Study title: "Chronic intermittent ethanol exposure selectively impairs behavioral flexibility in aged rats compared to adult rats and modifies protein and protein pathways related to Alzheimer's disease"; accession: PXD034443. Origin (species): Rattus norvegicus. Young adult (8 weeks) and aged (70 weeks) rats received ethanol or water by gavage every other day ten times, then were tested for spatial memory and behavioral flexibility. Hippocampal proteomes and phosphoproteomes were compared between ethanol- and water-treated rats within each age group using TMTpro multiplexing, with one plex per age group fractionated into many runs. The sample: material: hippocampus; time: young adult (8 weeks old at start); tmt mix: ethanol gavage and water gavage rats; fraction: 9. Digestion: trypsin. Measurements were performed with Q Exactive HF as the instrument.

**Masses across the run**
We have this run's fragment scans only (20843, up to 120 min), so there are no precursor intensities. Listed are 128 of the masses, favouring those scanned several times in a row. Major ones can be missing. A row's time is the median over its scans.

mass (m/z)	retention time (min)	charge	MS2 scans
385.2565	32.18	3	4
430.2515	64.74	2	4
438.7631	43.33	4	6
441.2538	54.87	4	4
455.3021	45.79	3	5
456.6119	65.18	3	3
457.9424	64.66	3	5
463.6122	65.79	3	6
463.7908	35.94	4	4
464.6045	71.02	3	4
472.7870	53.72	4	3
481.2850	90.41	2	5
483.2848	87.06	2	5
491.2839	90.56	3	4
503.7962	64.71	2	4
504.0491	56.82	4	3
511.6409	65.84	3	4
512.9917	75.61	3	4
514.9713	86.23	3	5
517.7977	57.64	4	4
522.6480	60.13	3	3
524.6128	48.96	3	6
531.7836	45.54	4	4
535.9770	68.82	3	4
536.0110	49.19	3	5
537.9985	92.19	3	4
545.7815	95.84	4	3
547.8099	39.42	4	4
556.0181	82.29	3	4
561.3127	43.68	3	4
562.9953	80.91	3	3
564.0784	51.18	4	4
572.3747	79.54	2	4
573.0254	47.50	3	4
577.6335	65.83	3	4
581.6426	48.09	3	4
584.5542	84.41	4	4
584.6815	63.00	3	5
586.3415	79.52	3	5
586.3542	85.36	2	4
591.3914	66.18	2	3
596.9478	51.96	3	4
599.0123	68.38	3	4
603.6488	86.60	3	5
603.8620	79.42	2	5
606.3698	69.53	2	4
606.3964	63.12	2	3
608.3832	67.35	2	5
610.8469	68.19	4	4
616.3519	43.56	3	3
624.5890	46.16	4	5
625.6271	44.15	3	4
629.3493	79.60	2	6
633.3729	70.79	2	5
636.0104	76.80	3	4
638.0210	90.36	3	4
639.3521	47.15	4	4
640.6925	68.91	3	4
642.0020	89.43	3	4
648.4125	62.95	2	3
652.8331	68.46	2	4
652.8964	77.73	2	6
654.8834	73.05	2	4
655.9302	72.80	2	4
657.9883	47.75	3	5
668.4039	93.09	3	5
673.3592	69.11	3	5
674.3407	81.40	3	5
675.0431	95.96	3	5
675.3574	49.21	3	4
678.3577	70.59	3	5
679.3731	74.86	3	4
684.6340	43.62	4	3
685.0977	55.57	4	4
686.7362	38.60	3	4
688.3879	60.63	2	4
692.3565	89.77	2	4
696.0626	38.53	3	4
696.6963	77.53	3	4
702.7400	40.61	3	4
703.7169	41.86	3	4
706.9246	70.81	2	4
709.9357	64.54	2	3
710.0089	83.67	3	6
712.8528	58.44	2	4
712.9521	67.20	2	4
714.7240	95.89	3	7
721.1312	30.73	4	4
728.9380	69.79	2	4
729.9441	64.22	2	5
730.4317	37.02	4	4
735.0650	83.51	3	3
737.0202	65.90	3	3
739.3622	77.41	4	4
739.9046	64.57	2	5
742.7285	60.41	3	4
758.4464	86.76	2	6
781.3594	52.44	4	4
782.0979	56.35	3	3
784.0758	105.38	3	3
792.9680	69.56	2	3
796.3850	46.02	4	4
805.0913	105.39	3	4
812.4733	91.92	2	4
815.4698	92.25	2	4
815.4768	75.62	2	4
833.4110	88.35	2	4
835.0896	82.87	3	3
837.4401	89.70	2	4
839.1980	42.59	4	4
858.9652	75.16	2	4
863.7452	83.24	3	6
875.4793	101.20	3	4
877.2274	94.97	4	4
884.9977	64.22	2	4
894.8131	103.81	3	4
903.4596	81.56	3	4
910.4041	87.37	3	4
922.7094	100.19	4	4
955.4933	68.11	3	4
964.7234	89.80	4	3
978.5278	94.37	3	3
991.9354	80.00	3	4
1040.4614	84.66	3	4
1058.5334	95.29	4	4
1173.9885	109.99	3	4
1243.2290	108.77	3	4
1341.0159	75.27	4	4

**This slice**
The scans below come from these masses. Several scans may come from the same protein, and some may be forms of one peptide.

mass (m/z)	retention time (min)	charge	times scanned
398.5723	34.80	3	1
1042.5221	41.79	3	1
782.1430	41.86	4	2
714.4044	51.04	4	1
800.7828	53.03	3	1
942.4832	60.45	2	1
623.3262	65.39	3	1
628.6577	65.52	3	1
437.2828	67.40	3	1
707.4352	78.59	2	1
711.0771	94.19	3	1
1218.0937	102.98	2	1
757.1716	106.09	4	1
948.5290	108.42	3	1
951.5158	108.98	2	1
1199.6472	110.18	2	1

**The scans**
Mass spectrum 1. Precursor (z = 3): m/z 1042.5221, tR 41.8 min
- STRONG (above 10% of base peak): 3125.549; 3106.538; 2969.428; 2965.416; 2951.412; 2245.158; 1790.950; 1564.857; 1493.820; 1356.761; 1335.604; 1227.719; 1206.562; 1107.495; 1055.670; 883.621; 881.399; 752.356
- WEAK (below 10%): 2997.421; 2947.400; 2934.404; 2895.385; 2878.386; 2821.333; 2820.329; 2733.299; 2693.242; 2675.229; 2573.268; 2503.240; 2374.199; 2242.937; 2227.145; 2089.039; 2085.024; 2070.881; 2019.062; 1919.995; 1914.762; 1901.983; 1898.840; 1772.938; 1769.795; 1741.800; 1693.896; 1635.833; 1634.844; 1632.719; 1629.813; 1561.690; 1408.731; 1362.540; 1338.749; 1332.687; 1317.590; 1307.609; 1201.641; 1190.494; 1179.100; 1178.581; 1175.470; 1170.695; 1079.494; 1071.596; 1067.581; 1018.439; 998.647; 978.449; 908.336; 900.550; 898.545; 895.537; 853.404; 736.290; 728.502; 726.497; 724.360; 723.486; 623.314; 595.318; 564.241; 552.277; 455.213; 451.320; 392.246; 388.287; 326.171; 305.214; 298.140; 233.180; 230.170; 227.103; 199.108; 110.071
Interpretation: (+304.21)-SC(+57.02)AEEPEVEPEAHEGDGDK(+304.21)K(+304.21) (prob. 99%)
Source protein: Hepatoma-derived growth factor (Hdgf, Q8VHK7)
What each peak is: 3125.549 [precursor], 881.399 [b5], 1790.950 [y11], 1335.604 [b9], 1055.670 [y4], 2245.158 [y15], 1227.719 [y6], 883.621 [y2], 752.356 [b4], 1493.820 [y8], 1107.495 [b7], 1206.562 [b8], 1564.857 [y9], 1356.761 [y7], 2070.881 [b16], 1919.995 [y12], 1769.795 [b13], 1898.840 [b14], 623.314 [b3], 853.404 [a5], 227.103 [EP internal], 392.246 [b1], 451.320 [y1], 1901.983 [y12-H2O], 110.071 [Imm-H], 305.214 [intact tag], 2242.937 [b18], 2019.062 [y13], 552.277 [b2], 1561.690 [b11], 1772.938 [y11-H2O], 455.213 [EPEV internal], 2374.199 [y16], 724.360 [a4], 2675.229 [b19], 199.108 [EP-CO internal], 564.241 [PEAHE internal], 326.171 [PEV internal], 1317.590 [b9-H2O], 1338.749 [y7-H2O], 1170.695 [y5], 978.449 [b6], 595.318 [a3], 298.140 [PEA internal], 1079.494 [a7], 2503.240 [y17], 1307.609 [a9], 1693.896 [y10], 1179.100 [y16-NH3++], 1741.800 [a13], 2227.145 [y15-H2O], 998.647 [y3]

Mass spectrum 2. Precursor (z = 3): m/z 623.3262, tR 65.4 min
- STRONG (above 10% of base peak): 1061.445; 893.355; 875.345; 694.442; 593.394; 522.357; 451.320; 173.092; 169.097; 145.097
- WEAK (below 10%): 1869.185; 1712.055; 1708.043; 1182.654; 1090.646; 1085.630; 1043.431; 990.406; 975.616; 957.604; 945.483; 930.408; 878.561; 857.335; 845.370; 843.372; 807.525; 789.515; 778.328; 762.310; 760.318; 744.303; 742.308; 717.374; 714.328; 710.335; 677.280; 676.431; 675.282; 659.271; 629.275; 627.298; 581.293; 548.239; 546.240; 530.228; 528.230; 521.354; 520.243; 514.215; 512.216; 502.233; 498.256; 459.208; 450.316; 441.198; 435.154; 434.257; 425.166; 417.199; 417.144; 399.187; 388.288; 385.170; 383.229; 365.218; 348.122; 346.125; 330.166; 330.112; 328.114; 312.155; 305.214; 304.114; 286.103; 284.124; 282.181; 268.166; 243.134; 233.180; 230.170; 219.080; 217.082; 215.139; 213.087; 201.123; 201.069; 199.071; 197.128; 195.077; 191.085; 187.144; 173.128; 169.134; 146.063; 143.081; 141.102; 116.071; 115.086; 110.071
Interpretation: MSESLETDPAITAAK(+304.21) (prob. 99%)
Source protein: Ras-related protein Rab-3C (Rab3c, P62824)
What each peak is: 522.357 [y2], 451.320 [y1], 694.442 [y4], 593.394 [y3], 893.355 [b8], 1061.445 [b10], 145.097 [TA-CO internal], 169.097 [PA internal], 875.345 [b8-H2O], 173.092 [TA internal], 330.112 [b3-H2O], 990.406 [b9], 219.080 [b2], 1043.431 [b10-H2O], 191.085 [a2], 807.525 [y5], 286.103 [SES-H2O internal], 677.280 [b6], 197.128 [IT-H2O internal], 201.069 [b2-H2O], 530.228 [b5-H2O], 141.102 [PA-CO internal], 435.154 [b4], 217.082 [SE internal], 284.124 [DPA internal], 417.144 [b4-H2O], 305.214 [intact tag], 304.114 [SES internal], 520.243 [a5], 659.271 [b6-H2O], 282.181 [PAI internal], 548.239 [b5], 201.123 [SL internal], 957.604 [y7-H2O], 330.166 [ESL internal], 199.071 [SE-H2O internal], 1090.646 [y8], 115.086 [AA-CO internal], 760.318 [b7-H2O], 348.122 [b3], 383.229 [PAIT internal], 385.170 [TDPA internal], 173.128 [SL-CO internal], 243.134 [LE internal], 312.155 [ESL-H2O internal], 215.139 [IT internal], 676.431 [y4-H2O], 778.328 [b7], 213.087 [DP internal], 459.208 [ESLE internal], 143.081 [AA internal], 328.114 [ETD-H2O internal], 975.616 [y7], 346.125 [ETD internal], 187.144 [IT-CO internal], 878.561 [y6], 789.515 [y5-H2O], 417.199 [SESL internal]

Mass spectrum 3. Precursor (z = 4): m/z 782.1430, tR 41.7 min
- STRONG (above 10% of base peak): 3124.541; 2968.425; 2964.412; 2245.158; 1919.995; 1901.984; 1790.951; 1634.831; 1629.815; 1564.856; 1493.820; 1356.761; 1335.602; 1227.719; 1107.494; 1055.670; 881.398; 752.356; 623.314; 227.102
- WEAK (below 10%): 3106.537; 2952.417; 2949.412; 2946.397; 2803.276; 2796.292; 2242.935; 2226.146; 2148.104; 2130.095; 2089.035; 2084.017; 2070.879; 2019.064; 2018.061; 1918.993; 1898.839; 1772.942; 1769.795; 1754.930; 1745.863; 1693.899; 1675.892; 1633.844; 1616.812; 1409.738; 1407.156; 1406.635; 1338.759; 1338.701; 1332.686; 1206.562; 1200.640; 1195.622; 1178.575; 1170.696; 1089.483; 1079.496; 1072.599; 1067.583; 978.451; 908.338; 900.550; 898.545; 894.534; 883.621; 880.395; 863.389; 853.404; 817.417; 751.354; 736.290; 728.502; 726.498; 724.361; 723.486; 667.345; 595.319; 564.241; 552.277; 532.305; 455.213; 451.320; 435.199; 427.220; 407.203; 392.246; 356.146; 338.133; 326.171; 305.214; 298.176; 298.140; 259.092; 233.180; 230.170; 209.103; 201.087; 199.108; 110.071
Same neutral mass as scan 1, at another charge and at about the same time. Shared peaks include that scan's y7, y8, y9, y10, y11, y12, y13 and y15.
Interpretation: (+304.21)-SC(+57.02)AEEPEVEPEAHEGDGDK(+304.21)K(+304.21) (prob. 99%)
Source protein: Hepatoma-derived growth factor (Hdgf, Q8VHK7)
What each peak is: 1790.951 [y11], 881.398 [b5], 1493.820 [y8], 752.356 [b4], 1107.494 [b7], 2245.158 [y15], 1227.719 [y6], 1356.761 [y7], 1564.856 [y9], 227.102 [EP internal], 1901.984 [y12-H2O], 1335.602 [b9], 623.314 [b3], 1055.670 [y4], 1919.995 [y12], 1206.562 [b8], 883.621 [y2], 1693.899 [y10], 2019.064 [y13], 552.277 [b2], 853.404 [a5], 199.108 [EP-CO internal], 455.213 [EPEV internal], 110.071 [Imm-H], 326.171 [PEV internal], 1772.942 [y11-H2O], 564.241 [PEAHE internal], 298.140 [PEA internal], 978.451 [b6], 392.246 [b1], 863.389 [b5-H2O], 724.361 [a4], 1898.839 [b14], 451.320 [y1], 2148.104 [y14], 1170.696 [y5], 338.133 [EEP-H2O internal], 1178.575 [a8], 1675.892 [y10-H2O], 1079.496 [a7], 1769.795 [b13], 305.214 [intact tag], 1089.483 [b7-H2O], 435.199 [PEAH internal], 259.092 [EE internal], 2070.879 [b16], 2130.095 [y14-H2O], 356.146 [EEP internal], 1338.759 [y7-H2O], 595.319 [a3], 201.087 [AE internal], 2242.935 [b18], 209.103 [AH internal]

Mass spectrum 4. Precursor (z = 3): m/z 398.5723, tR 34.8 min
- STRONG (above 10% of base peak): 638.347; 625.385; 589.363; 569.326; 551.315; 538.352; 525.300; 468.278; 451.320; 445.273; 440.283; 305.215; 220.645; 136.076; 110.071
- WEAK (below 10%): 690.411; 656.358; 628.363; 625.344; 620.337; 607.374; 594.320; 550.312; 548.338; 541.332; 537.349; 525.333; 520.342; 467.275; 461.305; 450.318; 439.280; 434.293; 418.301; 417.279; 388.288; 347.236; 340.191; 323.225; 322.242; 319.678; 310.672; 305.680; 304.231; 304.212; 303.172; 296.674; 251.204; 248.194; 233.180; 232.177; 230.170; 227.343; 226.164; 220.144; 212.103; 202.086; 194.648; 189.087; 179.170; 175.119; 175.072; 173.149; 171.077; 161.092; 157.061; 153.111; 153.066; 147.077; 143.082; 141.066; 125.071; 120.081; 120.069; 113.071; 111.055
Interpretation: none found

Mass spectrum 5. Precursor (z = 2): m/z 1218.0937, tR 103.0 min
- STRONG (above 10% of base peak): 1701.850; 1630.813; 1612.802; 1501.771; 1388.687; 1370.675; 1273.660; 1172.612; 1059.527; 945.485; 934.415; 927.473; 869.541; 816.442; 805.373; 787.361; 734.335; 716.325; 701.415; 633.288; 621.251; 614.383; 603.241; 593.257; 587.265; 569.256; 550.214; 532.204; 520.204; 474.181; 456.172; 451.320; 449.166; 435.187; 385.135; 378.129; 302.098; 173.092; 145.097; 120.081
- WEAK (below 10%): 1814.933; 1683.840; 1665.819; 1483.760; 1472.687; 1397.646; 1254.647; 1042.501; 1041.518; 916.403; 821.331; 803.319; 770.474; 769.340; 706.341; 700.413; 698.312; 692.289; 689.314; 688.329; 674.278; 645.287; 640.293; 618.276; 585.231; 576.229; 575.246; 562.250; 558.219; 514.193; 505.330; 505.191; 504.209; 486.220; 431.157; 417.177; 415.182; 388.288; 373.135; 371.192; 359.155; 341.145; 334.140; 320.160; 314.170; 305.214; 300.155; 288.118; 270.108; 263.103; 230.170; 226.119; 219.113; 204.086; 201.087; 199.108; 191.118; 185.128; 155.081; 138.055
Interpretation: TAFDDAIAELDTLNEDSYK(+304.21) (prob. 99%)
Source protein: 14-3-3 protein gamma (Ywhag, P61983)
What each peak is: 1059.527 [y6], 701.415 [y3], 451.320 [y1], 1388.687 [y9], 1701.850 [y12], 603.241 [b6-H2O], 816.442 [y4], 1273.660 [y8], 1501.771 [y10], 621.251 [b6], 1172.612 [y7], 945.485 [y5], 614.383 [y2], 532.204 [b5-H2O], 1630.813 [y11], 120.081 [Imm-F], 449.166 [AFDD internal], 378.129 [FDD internal], 734.335 [b7], 716.325 [b7-H2O], 173.092 [b2], 550.214 [b5], 302.098 [DDA internal], 435.187 [b4], 787.361 [b8-H2O], 145.097 [a2], 934.415 [b9], 927.473 [y5-H2O], 1612.802 [y11-H2O], 593.257 [a6], 805.373 [b8], 1370.675 [y9-H2O], 305.214 [intact tag], 1814.933 [y13], 1042.501 [y6-NH3], 706.341 [a7], 415.182 [DDAI internal], 1683.840 [y12-H2O], 263.103 [FD internal], 916.403 [b9-H2O], 300.155 [DAI internal], 334.140 [AFD internal], 1483.760 [y10-H2O], 320.160 [b3], 1041.518 [y6-H2O], 201.087 [AE internal], 219.113 [AF internal], 314.170 [IAE internal], 191.118 [AF-CO internal], 185.128 [AI internal], 417.177 [b4-H2O], 371.192 [DAIA internal], 155.081 [b2-H2O], 1472.687 [b14-H2O]

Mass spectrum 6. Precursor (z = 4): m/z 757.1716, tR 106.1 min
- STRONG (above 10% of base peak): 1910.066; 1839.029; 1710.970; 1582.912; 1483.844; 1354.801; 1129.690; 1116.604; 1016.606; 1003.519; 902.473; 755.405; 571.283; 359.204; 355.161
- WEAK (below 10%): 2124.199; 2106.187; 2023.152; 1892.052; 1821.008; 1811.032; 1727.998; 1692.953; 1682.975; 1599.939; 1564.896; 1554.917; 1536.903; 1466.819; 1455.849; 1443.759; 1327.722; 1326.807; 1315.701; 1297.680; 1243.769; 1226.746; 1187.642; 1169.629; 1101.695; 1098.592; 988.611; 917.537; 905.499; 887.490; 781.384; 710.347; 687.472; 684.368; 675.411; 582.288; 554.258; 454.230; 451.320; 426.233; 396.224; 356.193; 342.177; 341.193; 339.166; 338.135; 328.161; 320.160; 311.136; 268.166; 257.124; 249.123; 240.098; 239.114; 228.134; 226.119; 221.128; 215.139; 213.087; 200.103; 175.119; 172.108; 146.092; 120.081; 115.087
Interpretation: (+304.21)-RVDIEVLPQEVQQALTFALPDPSR (prob. 99%)
Source protein: MAP kinase-activating death domain protein (Madd, O08873)
What each peak is: 1483.844 [b10], 1129.690 [b7], 1582.912 [b11], 359.204 [y3], 1354.801 [b9], 1910.066 [b14], 571.283 [y5], 1003.519 [y9], 1016.606 [b6], 1710.970 [b12], 1839.029 [b13], 902.473 [y8], 755.405 [y7], 1116.604 [y10], 355.161 [PQE internal], 684.368 [y6], 917.537 [b5], 1101.695 [a7], 1455.849 [a10], 1187.642 [y11], 120.081 [Imm-F], 226.119 [PQ internal], 1326.807 [a9], 1226.746 [b8], 675.411 [b3], 1315.701 [y12], 2106.187 [b16-H2O], 257.124 [QQ internal], 175.119 [y1], 1821.008 [b13-H2O], 454.230 [PQEV internal], 342.177 [y3-NH3], 1554.917 [a11], 2124.199 [b16], 1564.896 [b11-H2O], 1466.819 [b10-NH3], 228.134 [VQ internal], 988.611 [a6], 554.258 [y5-NH3], 1682.975 [a12], 1443.759 [y13], 1892.052 [b14-H2O], 582.288 [PQEVQ internal], 328.161 [QQA internal], 1297.680 [y12-H2O], 1811.032 [a13], 1692.953 [b12-H2O], 710.347 [PQEVQQ internal], 200.103 [QA internal], 341.193 [y3-H2O], 320.160 [TFA internal], 2023.152 [b15], 221.128 [TF-CO internal], 1098.592 [y10-H2O], 249.123 [TF internal], 215.139 [LT internal], 1169.629 [y11-H2O], 213.087 [PD internal], 356.193 [VQQ internal], 172.108 [QA-CO internal]

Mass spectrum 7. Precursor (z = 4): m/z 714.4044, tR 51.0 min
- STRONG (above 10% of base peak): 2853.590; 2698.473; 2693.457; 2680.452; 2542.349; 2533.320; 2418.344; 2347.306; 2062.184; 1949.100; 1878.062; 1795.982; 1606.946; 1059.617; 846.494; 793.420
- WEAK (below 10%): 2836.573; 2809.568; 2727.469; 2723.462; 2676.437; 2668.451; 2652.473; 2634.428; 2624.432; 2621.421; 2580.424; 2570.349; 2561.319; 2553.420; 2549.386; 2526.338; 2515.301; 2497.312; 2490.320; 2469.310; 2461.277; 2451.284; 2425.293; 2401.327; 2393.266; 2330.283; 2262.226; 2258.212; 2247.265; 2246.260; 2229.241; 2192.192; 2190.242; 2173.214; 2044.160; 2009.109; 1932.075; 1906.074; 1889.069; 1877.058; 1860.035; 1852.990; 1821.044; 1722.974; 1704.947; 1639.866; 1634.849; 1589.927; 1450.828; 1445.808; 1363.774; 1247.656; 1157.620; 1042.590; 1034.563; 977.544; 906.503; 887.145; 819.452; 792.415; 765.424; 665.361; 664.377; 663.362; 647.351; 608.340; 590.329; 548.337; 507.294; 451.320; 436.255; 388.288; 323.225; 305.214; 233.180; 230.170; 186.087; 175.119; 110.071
Interpretation: (+304.21)-MATGQIAGVDK(+304.21)DGRPLQPHVR (prob. 99%)
Source protein: Echinoderm microtubule-associated protein-like 4 (Eml4, A0A0G2K2Z0)
What each peak is: 1059.617 [y9], 1949.100 [y15], 1795.982 [b12], 793.420 [b5], 1878.062 [y14], 1606.946 [y11], 846.494 [y7], 2062.184 [y16], 2347.306 [b17], 175.119 [y1], 507.294 [b2], 1932.075 [y15-NH3], 608.340 [b3], 2247.265 [y18], 665.361 [b4], 436.255 [b1], 906.503 [b6], 2009.109 [b14], 1042.590 [y9-NH3], 2190.242 [y17], 2401.327 [y20-H2O], 647.351 [b4-H2O], 305.214 [intact tag], 2044.160 [y16-H2O], 2229.241 [y18-H2O], 590.329 [b3-H2O], 1821.044 [y13], 977.544 [b7], 765.424 [a5], 1704.947 [y12-NH3], 2330.283 [b17-NH3], 110.071 [Imm-H], 1589.927 [y11-NH3], 2173.214 [y17-NH3], 186.087 [GQ internal], 548.337 [DK(+304.21) internal], 1034.563 [b8], 1157.620 [y10-NH3], 663.362 [DK(+304.21)D internal]

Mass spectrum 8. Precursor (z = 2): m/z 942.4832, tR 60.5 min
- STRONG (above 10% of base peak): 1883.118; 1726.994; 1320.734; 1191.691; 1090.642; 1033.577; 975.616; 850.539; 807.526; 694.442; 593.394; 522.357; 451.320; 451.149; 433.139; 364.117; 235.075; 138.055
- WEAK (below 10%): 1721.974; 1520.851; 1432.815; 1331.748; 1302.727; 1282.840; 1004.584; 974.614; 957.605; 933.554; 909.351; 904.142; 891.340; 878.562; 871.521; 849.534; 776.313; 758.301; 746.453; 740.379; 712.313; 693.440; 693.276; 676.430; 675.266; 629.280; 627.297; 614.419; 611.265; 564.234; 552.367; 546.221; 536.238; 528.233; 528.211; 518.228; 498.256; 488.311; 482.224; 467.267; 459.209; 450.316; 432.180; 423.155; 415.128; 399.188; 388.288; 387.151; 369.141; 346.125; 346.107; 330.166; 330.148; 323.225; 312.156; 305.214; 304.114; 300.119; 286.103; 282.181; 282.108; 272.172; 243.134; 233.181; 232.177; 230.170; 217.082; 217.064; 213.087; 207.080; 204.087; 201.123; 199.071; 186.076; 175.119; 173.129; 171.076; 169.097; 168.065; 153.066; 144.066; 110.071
Compared with scan 2, this peptide measures about 16.00 Da heavier. Shared peaks include scan 2's y1, y2, y3, y4, y5, y6, y7 and y8. Shifted by that mass: that scan's b2 to 235.075, b3 to 364.117, b4 to 451.149, b5 to 564.234, b6 to 693.276.
Interpretation: M(+15.99)SESLETDPAITAAK(+304.21) (prob. 99%)
Source protein: Ras-related protein Rab-3C (Rab3c, P62824)
What each peak is: 975.616 [y7], 694.442 [y4], 451.320 [y1], 522.357 [y2], 235.075 [b2], 593.394 [y3], 364.117 [b3], 807.526 [y5], 1191.691 [y9], 1090.642 [y8], 433.139 [b4-H2O], 1320.734 [y10], 451.149 [b4], 878.562 [y6], 305.214 [intact tag], 546.221 [b5-H2O], 346.107 [b3-H2O], 536.238 [a5], 169.097 [PA internal], 217.064 [b2-H2O], 243.134 [LE internal], 957.605 [y7-H2O], 564.234 [b5], 693.276 [b6], 629.280 [b6-CH4SO], 171.076 [b2-CH4SO], 330.166 [ESL internal], 286.103 [SES-H2O internal], 207.080 [a2], 304.114 [SES internal], 675.266 [b6-H2O], 1520.851 [y12], 300.119 [b3-CH4SO], 909.351 [b8], 891.340 [b8-H2O], 387.151 [b4-CH4SO], 282.181 [PAI internal], 217.082 [SE internal], 201.123 [SL internal], 423.155 [a4], 776.313 [b7-H2O], 1302.727 [y10-H2O], 173.129 [SL-CO internal], 213.087 [DP internal], 312.156 [ESL-H2O internal], 488.311 [y7++], 199.071 [SE-H2O internal], 459.209 [ESLE internal], 346.125 [ETD internal], 676.430 [y4-H2O]

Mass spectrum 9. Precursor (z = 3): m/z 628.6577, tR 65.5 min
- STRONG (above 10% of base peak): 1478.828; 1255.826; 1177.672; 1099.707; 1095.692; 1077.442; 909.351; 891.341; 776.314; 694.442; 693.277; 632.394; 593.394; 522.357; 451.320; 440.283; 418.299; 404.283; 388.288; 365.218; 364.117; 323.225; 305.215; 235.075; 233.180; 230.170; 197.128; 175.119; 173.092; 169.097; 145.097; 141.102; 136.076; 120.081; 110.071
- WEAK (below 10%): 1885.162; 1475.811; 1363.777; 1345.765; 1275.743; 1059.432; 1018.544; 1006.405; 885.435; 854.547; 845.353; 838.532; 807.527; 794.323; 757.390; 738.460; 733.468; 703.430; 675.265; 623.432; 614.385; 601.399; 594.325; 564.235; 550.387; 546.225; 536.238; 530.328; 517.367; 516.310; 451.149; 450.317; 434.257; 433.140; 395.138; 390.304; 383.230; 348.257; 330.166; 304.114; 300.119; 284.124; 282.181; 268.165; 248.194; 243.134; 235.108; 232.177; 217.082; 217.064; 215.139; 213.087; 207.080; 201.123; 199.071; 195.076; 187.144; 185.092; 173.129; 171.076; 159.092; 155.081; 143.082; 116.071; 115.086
The same neutral mass as scan 8, at another charge, but 5 min later. The peaks in common include that scan's b5, b6, b8, y1, y2, y3, y4 and y5.
Interpretation: M(+15.99)SESLETDPAITAAK(+304.21) (prob. 99%)
Source protein: Ras-related protein Rab-3C (Rab3c, P62824)
What each peak is: 522.357 [y2], 451.320 [y1], 694.442 [y4], 593.394 [y3], 305.215 [intact tag], 909.351 [b8], 235.075 [b2], 364.117 [b3], 891.341 [b8-H2O], 693.277 [b6], 1077.442 [b10], 776.314 [b7-H2O], 433.140 [b4-H2O], 451.149 [b4], 807.527 [y5], 546.225 [b5-H2O], 171.076 [b2-CH4SO], 564.235 [b5], 1059.432 [b10-H2O], 284.124 [DPA internal], 1006.405 [b9], 675.265 [b6-H2O], 282.181 [PAI internal], 536.238 [a5], 845.353 [b8-CH4SO], 300.119 [b3-CH4SO], 207.080 [a2], 330.166 [ESL internal], 383.230 [PAIT internal], 217.064 [b2-H2O], 304.114 [SES internal], 794.323 [b7]

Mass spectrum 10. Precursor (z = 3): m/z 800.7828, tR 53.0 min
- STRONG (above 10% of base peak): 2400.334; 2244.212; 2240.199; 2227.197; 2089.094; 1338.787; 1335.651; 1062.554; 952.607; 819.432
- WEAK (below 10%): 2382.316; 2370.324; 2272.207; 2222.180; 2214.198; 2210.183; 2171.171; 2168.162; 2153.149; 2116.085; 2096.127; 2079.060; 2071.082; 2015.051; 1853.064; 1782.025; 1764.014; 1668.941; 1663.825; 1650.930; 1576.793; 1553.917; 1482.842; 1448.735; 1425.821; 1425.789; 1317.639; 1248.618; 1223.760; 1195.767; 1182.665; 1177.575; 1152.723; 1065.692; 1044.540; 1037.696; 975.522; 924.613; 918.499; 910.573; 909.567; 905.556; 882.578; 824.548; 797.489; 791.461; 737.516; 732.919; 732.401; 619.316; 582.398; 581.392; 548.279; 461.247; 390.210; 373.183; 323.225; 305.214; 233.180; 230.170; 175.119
Interpretation: (+304.21)-K(+304.21)SQISADSGVSLASASQR (prob. 99%)
Source protein: MAP kinase-activating death domain protein (Madd, O08873)
What each peak is: 2400.334 [precursor], 1062.554 [y11], 1335.651 [y14], 1338.787 [b7], 819.432 [y8], 952.607 [b3], 1482.842 [b9], 1663.825 [y17], 1065.692 [b4], 1177.575 [y12], 1248.618 [y13], 1152.723 [b5], 1668.941 [b11], 1448.735 [y15], 975.522 [y10], 1650.930 [b11-H2O], 619.316 [y6], 791.461 [b10++], 1037.696 [a4], 175.119 [y1], 732.401 [y7], 1425.821 [b8], 548.279 [y5], 1223.760 [b6], 737.516 [b1], 1764.014 [b12-H2O], 924.613 [a3], 918.499 [y9], 1853.064 [b13], 1576.793 [y16], 824.548 [b2], 1044.540 [y11-H2O], 305.214 [intact tag], 1782.025 [b12], 1195.767 [a6], 373.183 [y3-NH3], 1317.639 [y14-H2O], 461.247 [y4], 390.210 [y3], 732.919 [b9-H2O++]

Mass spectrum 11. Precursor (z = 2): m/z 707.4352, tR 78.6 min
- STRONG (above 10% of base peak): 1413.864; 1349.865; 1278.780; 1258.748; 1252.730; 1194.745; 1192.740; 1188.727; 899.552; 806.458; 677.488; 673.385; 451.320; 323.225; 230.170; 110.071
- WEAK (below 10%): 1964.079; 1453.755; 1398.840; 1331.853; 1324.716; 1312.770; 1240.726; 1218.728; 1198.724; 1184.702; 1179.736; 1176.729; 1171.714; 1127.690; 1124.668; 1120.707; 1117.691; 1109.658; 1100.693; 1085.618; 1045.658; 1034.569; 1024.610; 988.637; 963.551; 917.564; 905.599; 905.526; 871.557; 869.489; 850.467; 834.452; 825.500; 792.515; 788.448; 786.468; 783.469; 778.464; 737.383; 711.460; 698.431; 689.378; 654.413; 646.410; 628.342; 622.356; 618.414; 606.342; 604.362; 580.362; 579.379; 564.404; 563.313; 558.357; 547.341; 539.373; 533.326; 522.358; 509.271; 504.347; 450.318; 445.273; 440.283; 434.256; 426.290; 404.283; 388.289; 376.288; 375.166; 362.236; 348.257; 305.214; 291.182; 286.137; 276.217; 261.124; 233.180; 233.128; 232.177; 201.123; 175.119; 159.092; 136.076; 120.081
Interpretation: (+304.21)-GM(+15.99)LDLLK(+304.21) (prob. 90%)
Source protein: MAP kinase-activating death domain protein (Madd, O08873)
What each peak is: 1413.864 [precursor], 451.320 [y1], 673.385 [b4-CH4SO], 677.488 [y3], 899.552 [b6-CH4SO], 786.468 [b5-CH4SO], 305.214 [intact tag], 564.404 [y2], 737.383 [b4], 792.515 [y4], 850.467 [b5], 963.551 [b6], 362.236 [b1], 905.599 [y5], 509.271 [b2], 445.273 [b2-CH4SO], 558.357 [b3-CH4SO], 988.637 [y6-CH4SO], 698.431 [precursor-H2O++], 622.356 [b3]

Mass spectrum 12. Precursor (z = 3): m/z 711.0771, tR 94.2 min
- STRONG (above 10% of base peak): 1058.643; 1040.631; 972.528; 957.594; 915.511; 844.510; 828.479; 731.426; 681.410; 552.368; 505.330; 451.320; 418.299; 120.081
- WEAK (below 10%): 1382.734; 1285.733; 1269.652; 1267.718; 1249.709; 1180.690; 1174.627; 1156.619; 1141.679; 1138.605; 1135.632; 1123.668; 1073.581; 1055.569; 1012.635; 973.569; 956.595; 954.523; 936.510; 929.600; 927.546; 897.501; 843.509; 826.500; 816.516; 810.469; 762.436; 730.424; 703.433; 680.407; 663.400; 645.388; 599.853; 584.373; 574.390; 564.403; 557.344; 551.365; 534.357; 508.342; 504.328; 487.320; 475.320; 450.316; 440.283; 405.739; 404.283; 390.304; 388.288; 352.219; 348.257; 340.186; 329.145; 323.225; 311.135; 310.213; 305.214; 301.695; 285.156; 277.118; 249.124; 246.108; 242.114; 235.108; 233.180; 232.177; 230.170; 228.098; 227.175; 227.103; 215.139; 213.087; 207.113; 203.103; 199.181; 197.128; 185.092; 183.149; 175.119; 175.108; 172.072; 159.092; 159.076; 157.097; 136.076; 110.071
Interpretation: (+304.21)-LSPELLTTGSFETK(+304.21) (prob. 99%)
Source protein: Hexokinase-2 (Hk2, P27881)
What each peak is: 731.426 [b4], 844.510 [b5], 552.368 [y2], 957.594 [b6], 681.410 [y3], 451.320 [y1], 505.330 [b2], 120.081 [Imm-F], 828.479 [y4], 1058.643 [b7], 418.299 [b1], 1040.631 [b7-H2O], 972.528 [y6], 915.511 [y5], 1073.581 [y7], 663.400 [y3-H2O], 1141.679 [b8-H2O], 816.516 [a5], 185.092 [SP internal], 305.214 [intact tag], 703.433 [a4], 1174.627 [y8], 487.320 [b2-H2O], 954.523 [y6-H2O], 1285.733 [b10-H2O], 1055.569 [y7-H2O], 227.103 [PE internal], 207.113 [SF-CO internal], 277.118 [FE internal], 203.103 [TT internal], 197.128 [LT-H2O internal], 584.373 [b3-H2O], 215.139 [LT internal], 228.098 [TGS-H2O internal], 929.600 [a6], 249.124 [FE-CO internal], 897.501 [y5-H2O], 826.500 [b5-H2O], 1156.619 [y8-H2O], 159.076 [TG internal], 390.304 [a1], 235.108 [SF internal], 810.469 [y4-H2O], 534.357 [y2-H2O], 574.390 [a3], 340.186 [PEL internal], 246.108 [TGS internal], 199.181 [LL-CO internal], 175.108 [TT-CO internal], 157.097 [SP-CO internal], 227.175 [LL internal], 405.739 [y4-H2O++]

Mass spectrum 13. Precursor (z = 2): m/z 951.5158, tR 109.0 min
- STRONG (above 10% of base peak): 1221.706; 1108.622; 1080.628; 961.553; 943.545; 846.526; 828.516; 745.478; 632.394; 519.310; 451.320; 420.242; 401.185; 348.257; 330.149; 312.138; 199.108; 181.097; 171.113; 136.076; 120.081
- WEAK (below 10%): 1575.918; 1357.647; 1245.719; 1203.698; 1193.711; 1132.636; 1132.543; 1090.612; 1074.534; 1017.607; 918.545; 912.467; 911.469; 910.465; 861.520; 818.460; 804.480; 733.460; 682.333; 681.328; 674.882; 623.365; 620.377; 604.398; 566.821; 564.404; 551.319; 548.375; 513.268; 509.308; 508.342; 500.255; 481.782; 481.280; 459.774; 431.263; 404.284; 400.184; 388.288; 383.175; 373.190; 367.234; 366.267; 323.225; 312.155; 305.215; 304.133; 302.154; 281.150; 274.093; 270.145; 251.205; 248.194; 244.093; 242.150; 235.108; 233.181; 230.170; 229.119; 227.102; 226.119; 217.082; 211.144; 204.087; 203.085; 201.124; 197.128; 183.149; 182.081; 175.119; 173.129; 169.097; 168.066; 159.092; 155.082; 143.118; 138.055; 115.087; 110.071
Interpretation: (+304.21)-DVLLTDFLPTMAVY (prob. 99%)
Source protein: Dehydrogenase/reductase SDR family member 7B (Dhrs7b, Q5RJY4)
What each peak is: 961.553 [b6], 1108.622 [b7], 1221.706 [b8], 745.478 [b4], 632.394 [b3], 120.081 [Imm-F], 401.185 [PTMA internal], 181.097 [PT-H2O internal], 828.516 [b5-H2O], 846.526 [b5], 199.108 [PT internal], 943.545 [b6-H2O], 519.310 [b2], 330.149 [PTM internal], 1080.628 [a7], 312.138 [PTM-H2O internal], 136.076 [Imm-Y], 171.113 [AV internal], 420.242 [b1], 1193.711 [a8], 1090.612 [b7-H2O], 305.215 [intact tag], 500.255 [PTMAV internal], 217.082 [TD internal], 302.154 [MAV internal], 143.118 [AV-CO internal], 604.398 [a3], 1203.698 [b8-H2O], 281.150 [y2], 304.133 [TMA internal], 203.085 [MA internal], 182.081 [y1], 211.144 [LP internal], 183.149 [LP-CO internal], 681.328 [y6]

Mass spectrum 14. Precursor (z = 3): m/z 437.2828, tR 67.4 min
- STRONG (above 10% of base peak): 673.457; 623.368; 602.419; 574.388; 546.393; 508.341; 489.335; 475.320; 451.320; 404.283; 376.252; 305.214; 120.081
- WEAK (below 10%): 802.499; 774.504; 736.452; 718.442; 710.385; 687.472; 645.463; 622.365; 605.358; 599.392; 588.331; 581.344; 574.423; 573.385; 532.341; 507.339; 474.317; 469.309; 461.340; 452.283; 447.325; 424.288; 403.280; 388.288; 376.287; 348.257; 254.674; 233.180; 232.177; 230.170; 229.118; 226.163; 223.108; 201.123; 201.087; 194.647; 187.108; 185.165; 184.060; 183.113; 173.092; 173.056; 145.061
Interpretation: (+304.21)-VAVLDGK(+304.21) (prob. 99%)
Source protein: Influenza virus NS1A binding protein (Predicted), isoform CRA_b (Ivns1abp, A6ICS0)
What each peak is: 475.320 [b2], 574.388 [b3], 404.283 [b1], 508.341 [y2], 623.368 [y3], 451.320 [y1], 305.214 [intact tag], 546.393 [a3], 376.287 [a1], 605.358 [y3-H2O], 229.118 [LD internal], 802.499 [b5], 447.325 [a2], 736.452 [y4], 226.163 [y1++], 201.123 [LD-CO internal], 687.472 [b4], 145.061 [DG-CO internal], 718.442 [y4-H2O], 173.056 [DG internal], 254.674 [y2++], 774.504 [a5]

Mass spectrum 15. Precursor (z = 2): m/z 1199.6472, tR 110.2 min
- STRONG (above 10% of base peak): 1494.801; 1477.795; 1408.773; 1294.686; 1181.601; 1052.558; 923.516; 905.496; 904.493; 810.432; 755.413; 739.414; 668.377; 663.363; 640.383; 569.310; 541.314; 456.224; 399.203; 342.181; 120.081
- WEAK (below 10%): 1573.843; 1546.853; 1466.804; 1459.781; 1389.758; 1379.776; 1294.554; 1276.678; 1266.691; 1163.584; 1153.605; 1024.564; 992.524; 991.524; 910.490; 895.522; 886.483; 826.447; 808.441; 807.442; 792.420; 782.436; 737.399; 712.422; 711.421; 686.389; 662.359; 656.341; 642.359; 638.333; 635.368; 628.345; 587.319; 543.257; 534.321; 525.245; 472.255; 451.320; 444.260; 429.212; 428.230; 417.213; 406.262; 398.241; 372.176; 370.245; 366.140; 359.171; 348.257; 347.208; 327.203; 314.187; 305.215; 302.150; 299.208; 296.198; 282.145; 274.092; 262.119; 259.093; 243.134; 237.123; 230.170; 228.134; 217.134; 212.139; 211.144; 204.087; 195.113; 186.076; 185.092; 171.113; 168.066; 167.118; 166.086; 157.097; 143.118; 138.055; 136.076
Interpretation: (+304.21)-TQEFIEELLSPPFGGLVAF (prob. 99%)
Source protein: Vacuolar protein sorting-associated protein 52 homolog (Vps52, O55166)
What each peak is: 1181.601 [b7], 1294.686 [b8], 810.432 [b4], 923.516 [b5], 569.310 [PPFGGL internal], 1052.558 [b6], 904.493 [y9], 663.363 [b3], 1494.801 [b10], 456.224 [PPFGG internal], 342.181 [PPF internal], 399.203 [PPFG internal], 120.081 [Imm-F], 1153.605 [a7], 782.436 [a4], 1266.691 [a8], 534.321 [b2], 472.255 [PFGGL internal], 406.262 [b1], 895.522 [a5], 359.171 [PFGG internal], 1466.804 [a10], 1276.678 [b8-H2O], 1163.584 [b7-H2O], 259.093 [EE internal], 1024.564 [a6], 807.442 [y8], 1389.758 [b9-H2O], 635.368 [a3], 228.134 [GGL internal], 327.203 [GGLV internal], 302.150 [PFG internal], 185.092 [SP internal], 305.215 [intact tag], 1573.843 [b11-H2O], 167.118 [PP-CO internal], 143.118 [GL-CO internal], 171.113 [GL internal], 237.123 [y2], 243.134 [IE internal], 166.086 [y1], 792.420 [b4-H2O], 991.524 [y10], 157.097 [SP-CO internal], 262.119 [FGG internal], 372.176 [IEE internal], 282.145 [SPP internal], 195.113 [PP internal], 429.212 [SPPF internal]

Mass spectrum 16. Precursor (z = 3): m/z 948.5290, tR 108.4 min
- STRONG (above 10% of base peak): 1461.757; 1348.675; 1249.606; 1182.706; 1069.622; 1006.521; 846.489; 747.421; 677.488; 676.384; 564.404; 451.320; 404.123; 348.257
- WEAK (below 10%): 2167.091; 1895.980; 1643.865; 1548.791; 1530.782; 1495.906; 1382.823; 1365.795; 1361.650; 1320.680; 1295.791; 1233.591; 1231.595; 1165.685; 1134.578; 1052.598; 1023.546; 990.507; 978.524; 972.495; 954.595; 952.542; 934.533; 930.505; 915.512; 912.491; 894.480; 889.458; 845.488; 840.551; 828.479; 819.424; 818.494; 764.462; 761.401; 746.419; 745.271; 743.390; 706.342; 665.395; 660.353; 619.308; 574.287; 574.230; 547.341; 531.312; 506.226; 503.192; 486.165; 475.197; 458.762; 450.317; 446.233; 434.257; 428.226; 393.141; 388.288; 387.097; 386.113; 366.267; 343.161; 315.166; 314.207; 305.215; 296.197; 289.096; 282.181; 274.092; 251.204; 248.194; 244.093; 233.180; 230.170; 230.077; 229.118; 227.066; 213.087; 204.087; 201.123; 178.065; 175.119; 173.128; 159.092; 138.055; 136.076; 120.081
Interpretation: (+304.21)-ELEAVC(+57.02)QDVLSLLDNYLIK(+304.21) (prob. 99%)
Source protein: 14-3-3 protein gamma (Ywhag, P61983)
What each peak is: 846.489 [b5], 1249.606 [b8], 451.320 [y1], 747.421 [b4], 564.404 [y2], 404.123 [C(+57.02)QD internal], 1006.521 [b6], 677.488 [y3], 1348.675 [b9], 676.384 [b3], 1069.622 [y6], 1461.757 [b10], 1182.706 [y7], 840.551 [y4], 503.192 [VC(+57.02)QD internal], 954.595 [y5], 1530.782 [b11-H2O], 1134.578 [b7], 289.096 [C(+57.02)Q internal], 244.093 [QD internal], 1548.791 [b11], 434.257 [b1], 1382.823 [y9], 2167.091 [b16], 547.341 [b2], 343.161 [QDV internal], 305.215 [intact tag], 818.494 [a5], 201.123 [LS internal], 506.226 [LDNY internal], 136.076 [Imm-Y], 828.479 [b5-H2O], 1052.598 [y6-NH3], 393.141 [DNY internal], 1295.791 [y8], 1165.685 [y7-NH3], 978.524 [a6], 1643.865 [b12-H2O], 173.128 [LS-CO internal], 1495.906 [y10], 230.077 [DN internal], 1365.795 [y9-NH3], 1231.595 [b8-H2O], 1320.680 [a9], 296.197 [LSL-H2O internal], 314.207 [LSL internal], 229.118 [LD internal]

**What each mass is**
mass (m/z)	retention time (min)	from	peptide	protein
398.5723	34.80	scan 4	no label	-
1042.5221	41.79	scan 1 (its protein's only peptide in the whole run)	(+304.21)-SC(+57.02)AEEPEVEPEAHEGDGDK(+304.21)K(+304.21)	Hdgf (rests on one peptide)
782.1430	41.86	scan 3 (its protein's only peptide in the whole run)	(+304.21)-SC(+57.02)AEEPEVEPEAHEGDGDK(+304.21)K(+304.21)	Hdgf (rests on one peptide)
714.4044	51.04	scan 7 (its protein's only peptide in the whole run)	(+304.21)-MATGQIAGVDK(+304.21)DGRPLQPHVR	Eml4 (rests on one peptide)
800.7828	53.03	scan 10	(+304.21)-K(+304.21)SQISADSGVSLASASQR	Madd
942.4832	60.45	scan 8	M(+15.99)SESLETDPAITAAK(+304.21)	Rab3c
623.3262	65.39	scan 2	MSESLETDPAITAAK(+304.21)	Rab3c
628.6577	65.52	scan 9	M(+15.99)SESLETDPAITAAK(+304.21)	Rab3c
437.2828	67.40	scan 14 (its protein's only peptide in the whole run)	(+304.21)-VAVLDGK(+304.21)	Ivns1abp (rests on one peptide)
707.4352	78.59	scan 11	(+304.21)-GM(+15.99)LDLLK(+304.21)	Madd
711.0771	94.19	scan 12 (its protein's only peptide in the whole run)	(+304.21)-LSPELLTTGSFETK(+304.21)	Hk2 (rests on one peptide)
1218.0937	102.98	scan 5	TAFDDAIAELDTLNEDSYK(+304.21)	Ywhag
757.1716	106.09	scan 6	(+304.21)-RVDIEVLPQEVQQALTFALPDPSR	Madd
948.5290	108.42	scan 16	(+304.21)-ELEAVC(+57.02)QDVLSLLDNYLIK(+304.21)	Ywhag
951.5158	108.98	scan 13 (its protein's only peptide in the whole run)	(+304.21)-DVLLTDFLPTMAVY	Dhrs7b (rests on one peptide)
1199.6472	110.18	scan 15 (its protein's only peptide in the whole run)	(+304.21)-TQEFIEELLSPPFGGLVAF	Vps52 (rests on one peptide)

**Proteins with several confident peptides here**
- Scans 5 and 16: 2 peptides of 14-3-3 protein gamma (Ywhag, P61983). These scans cover residues 92-110 and 199-217 of its 247 residues.
- Scans 6, 10 and 11: 3 peptides of MAP kinase-activating death domain protein (Madd, O08873). These scans cover residues 265-288, 989-995 and 1117-1134 of its 1602 residues.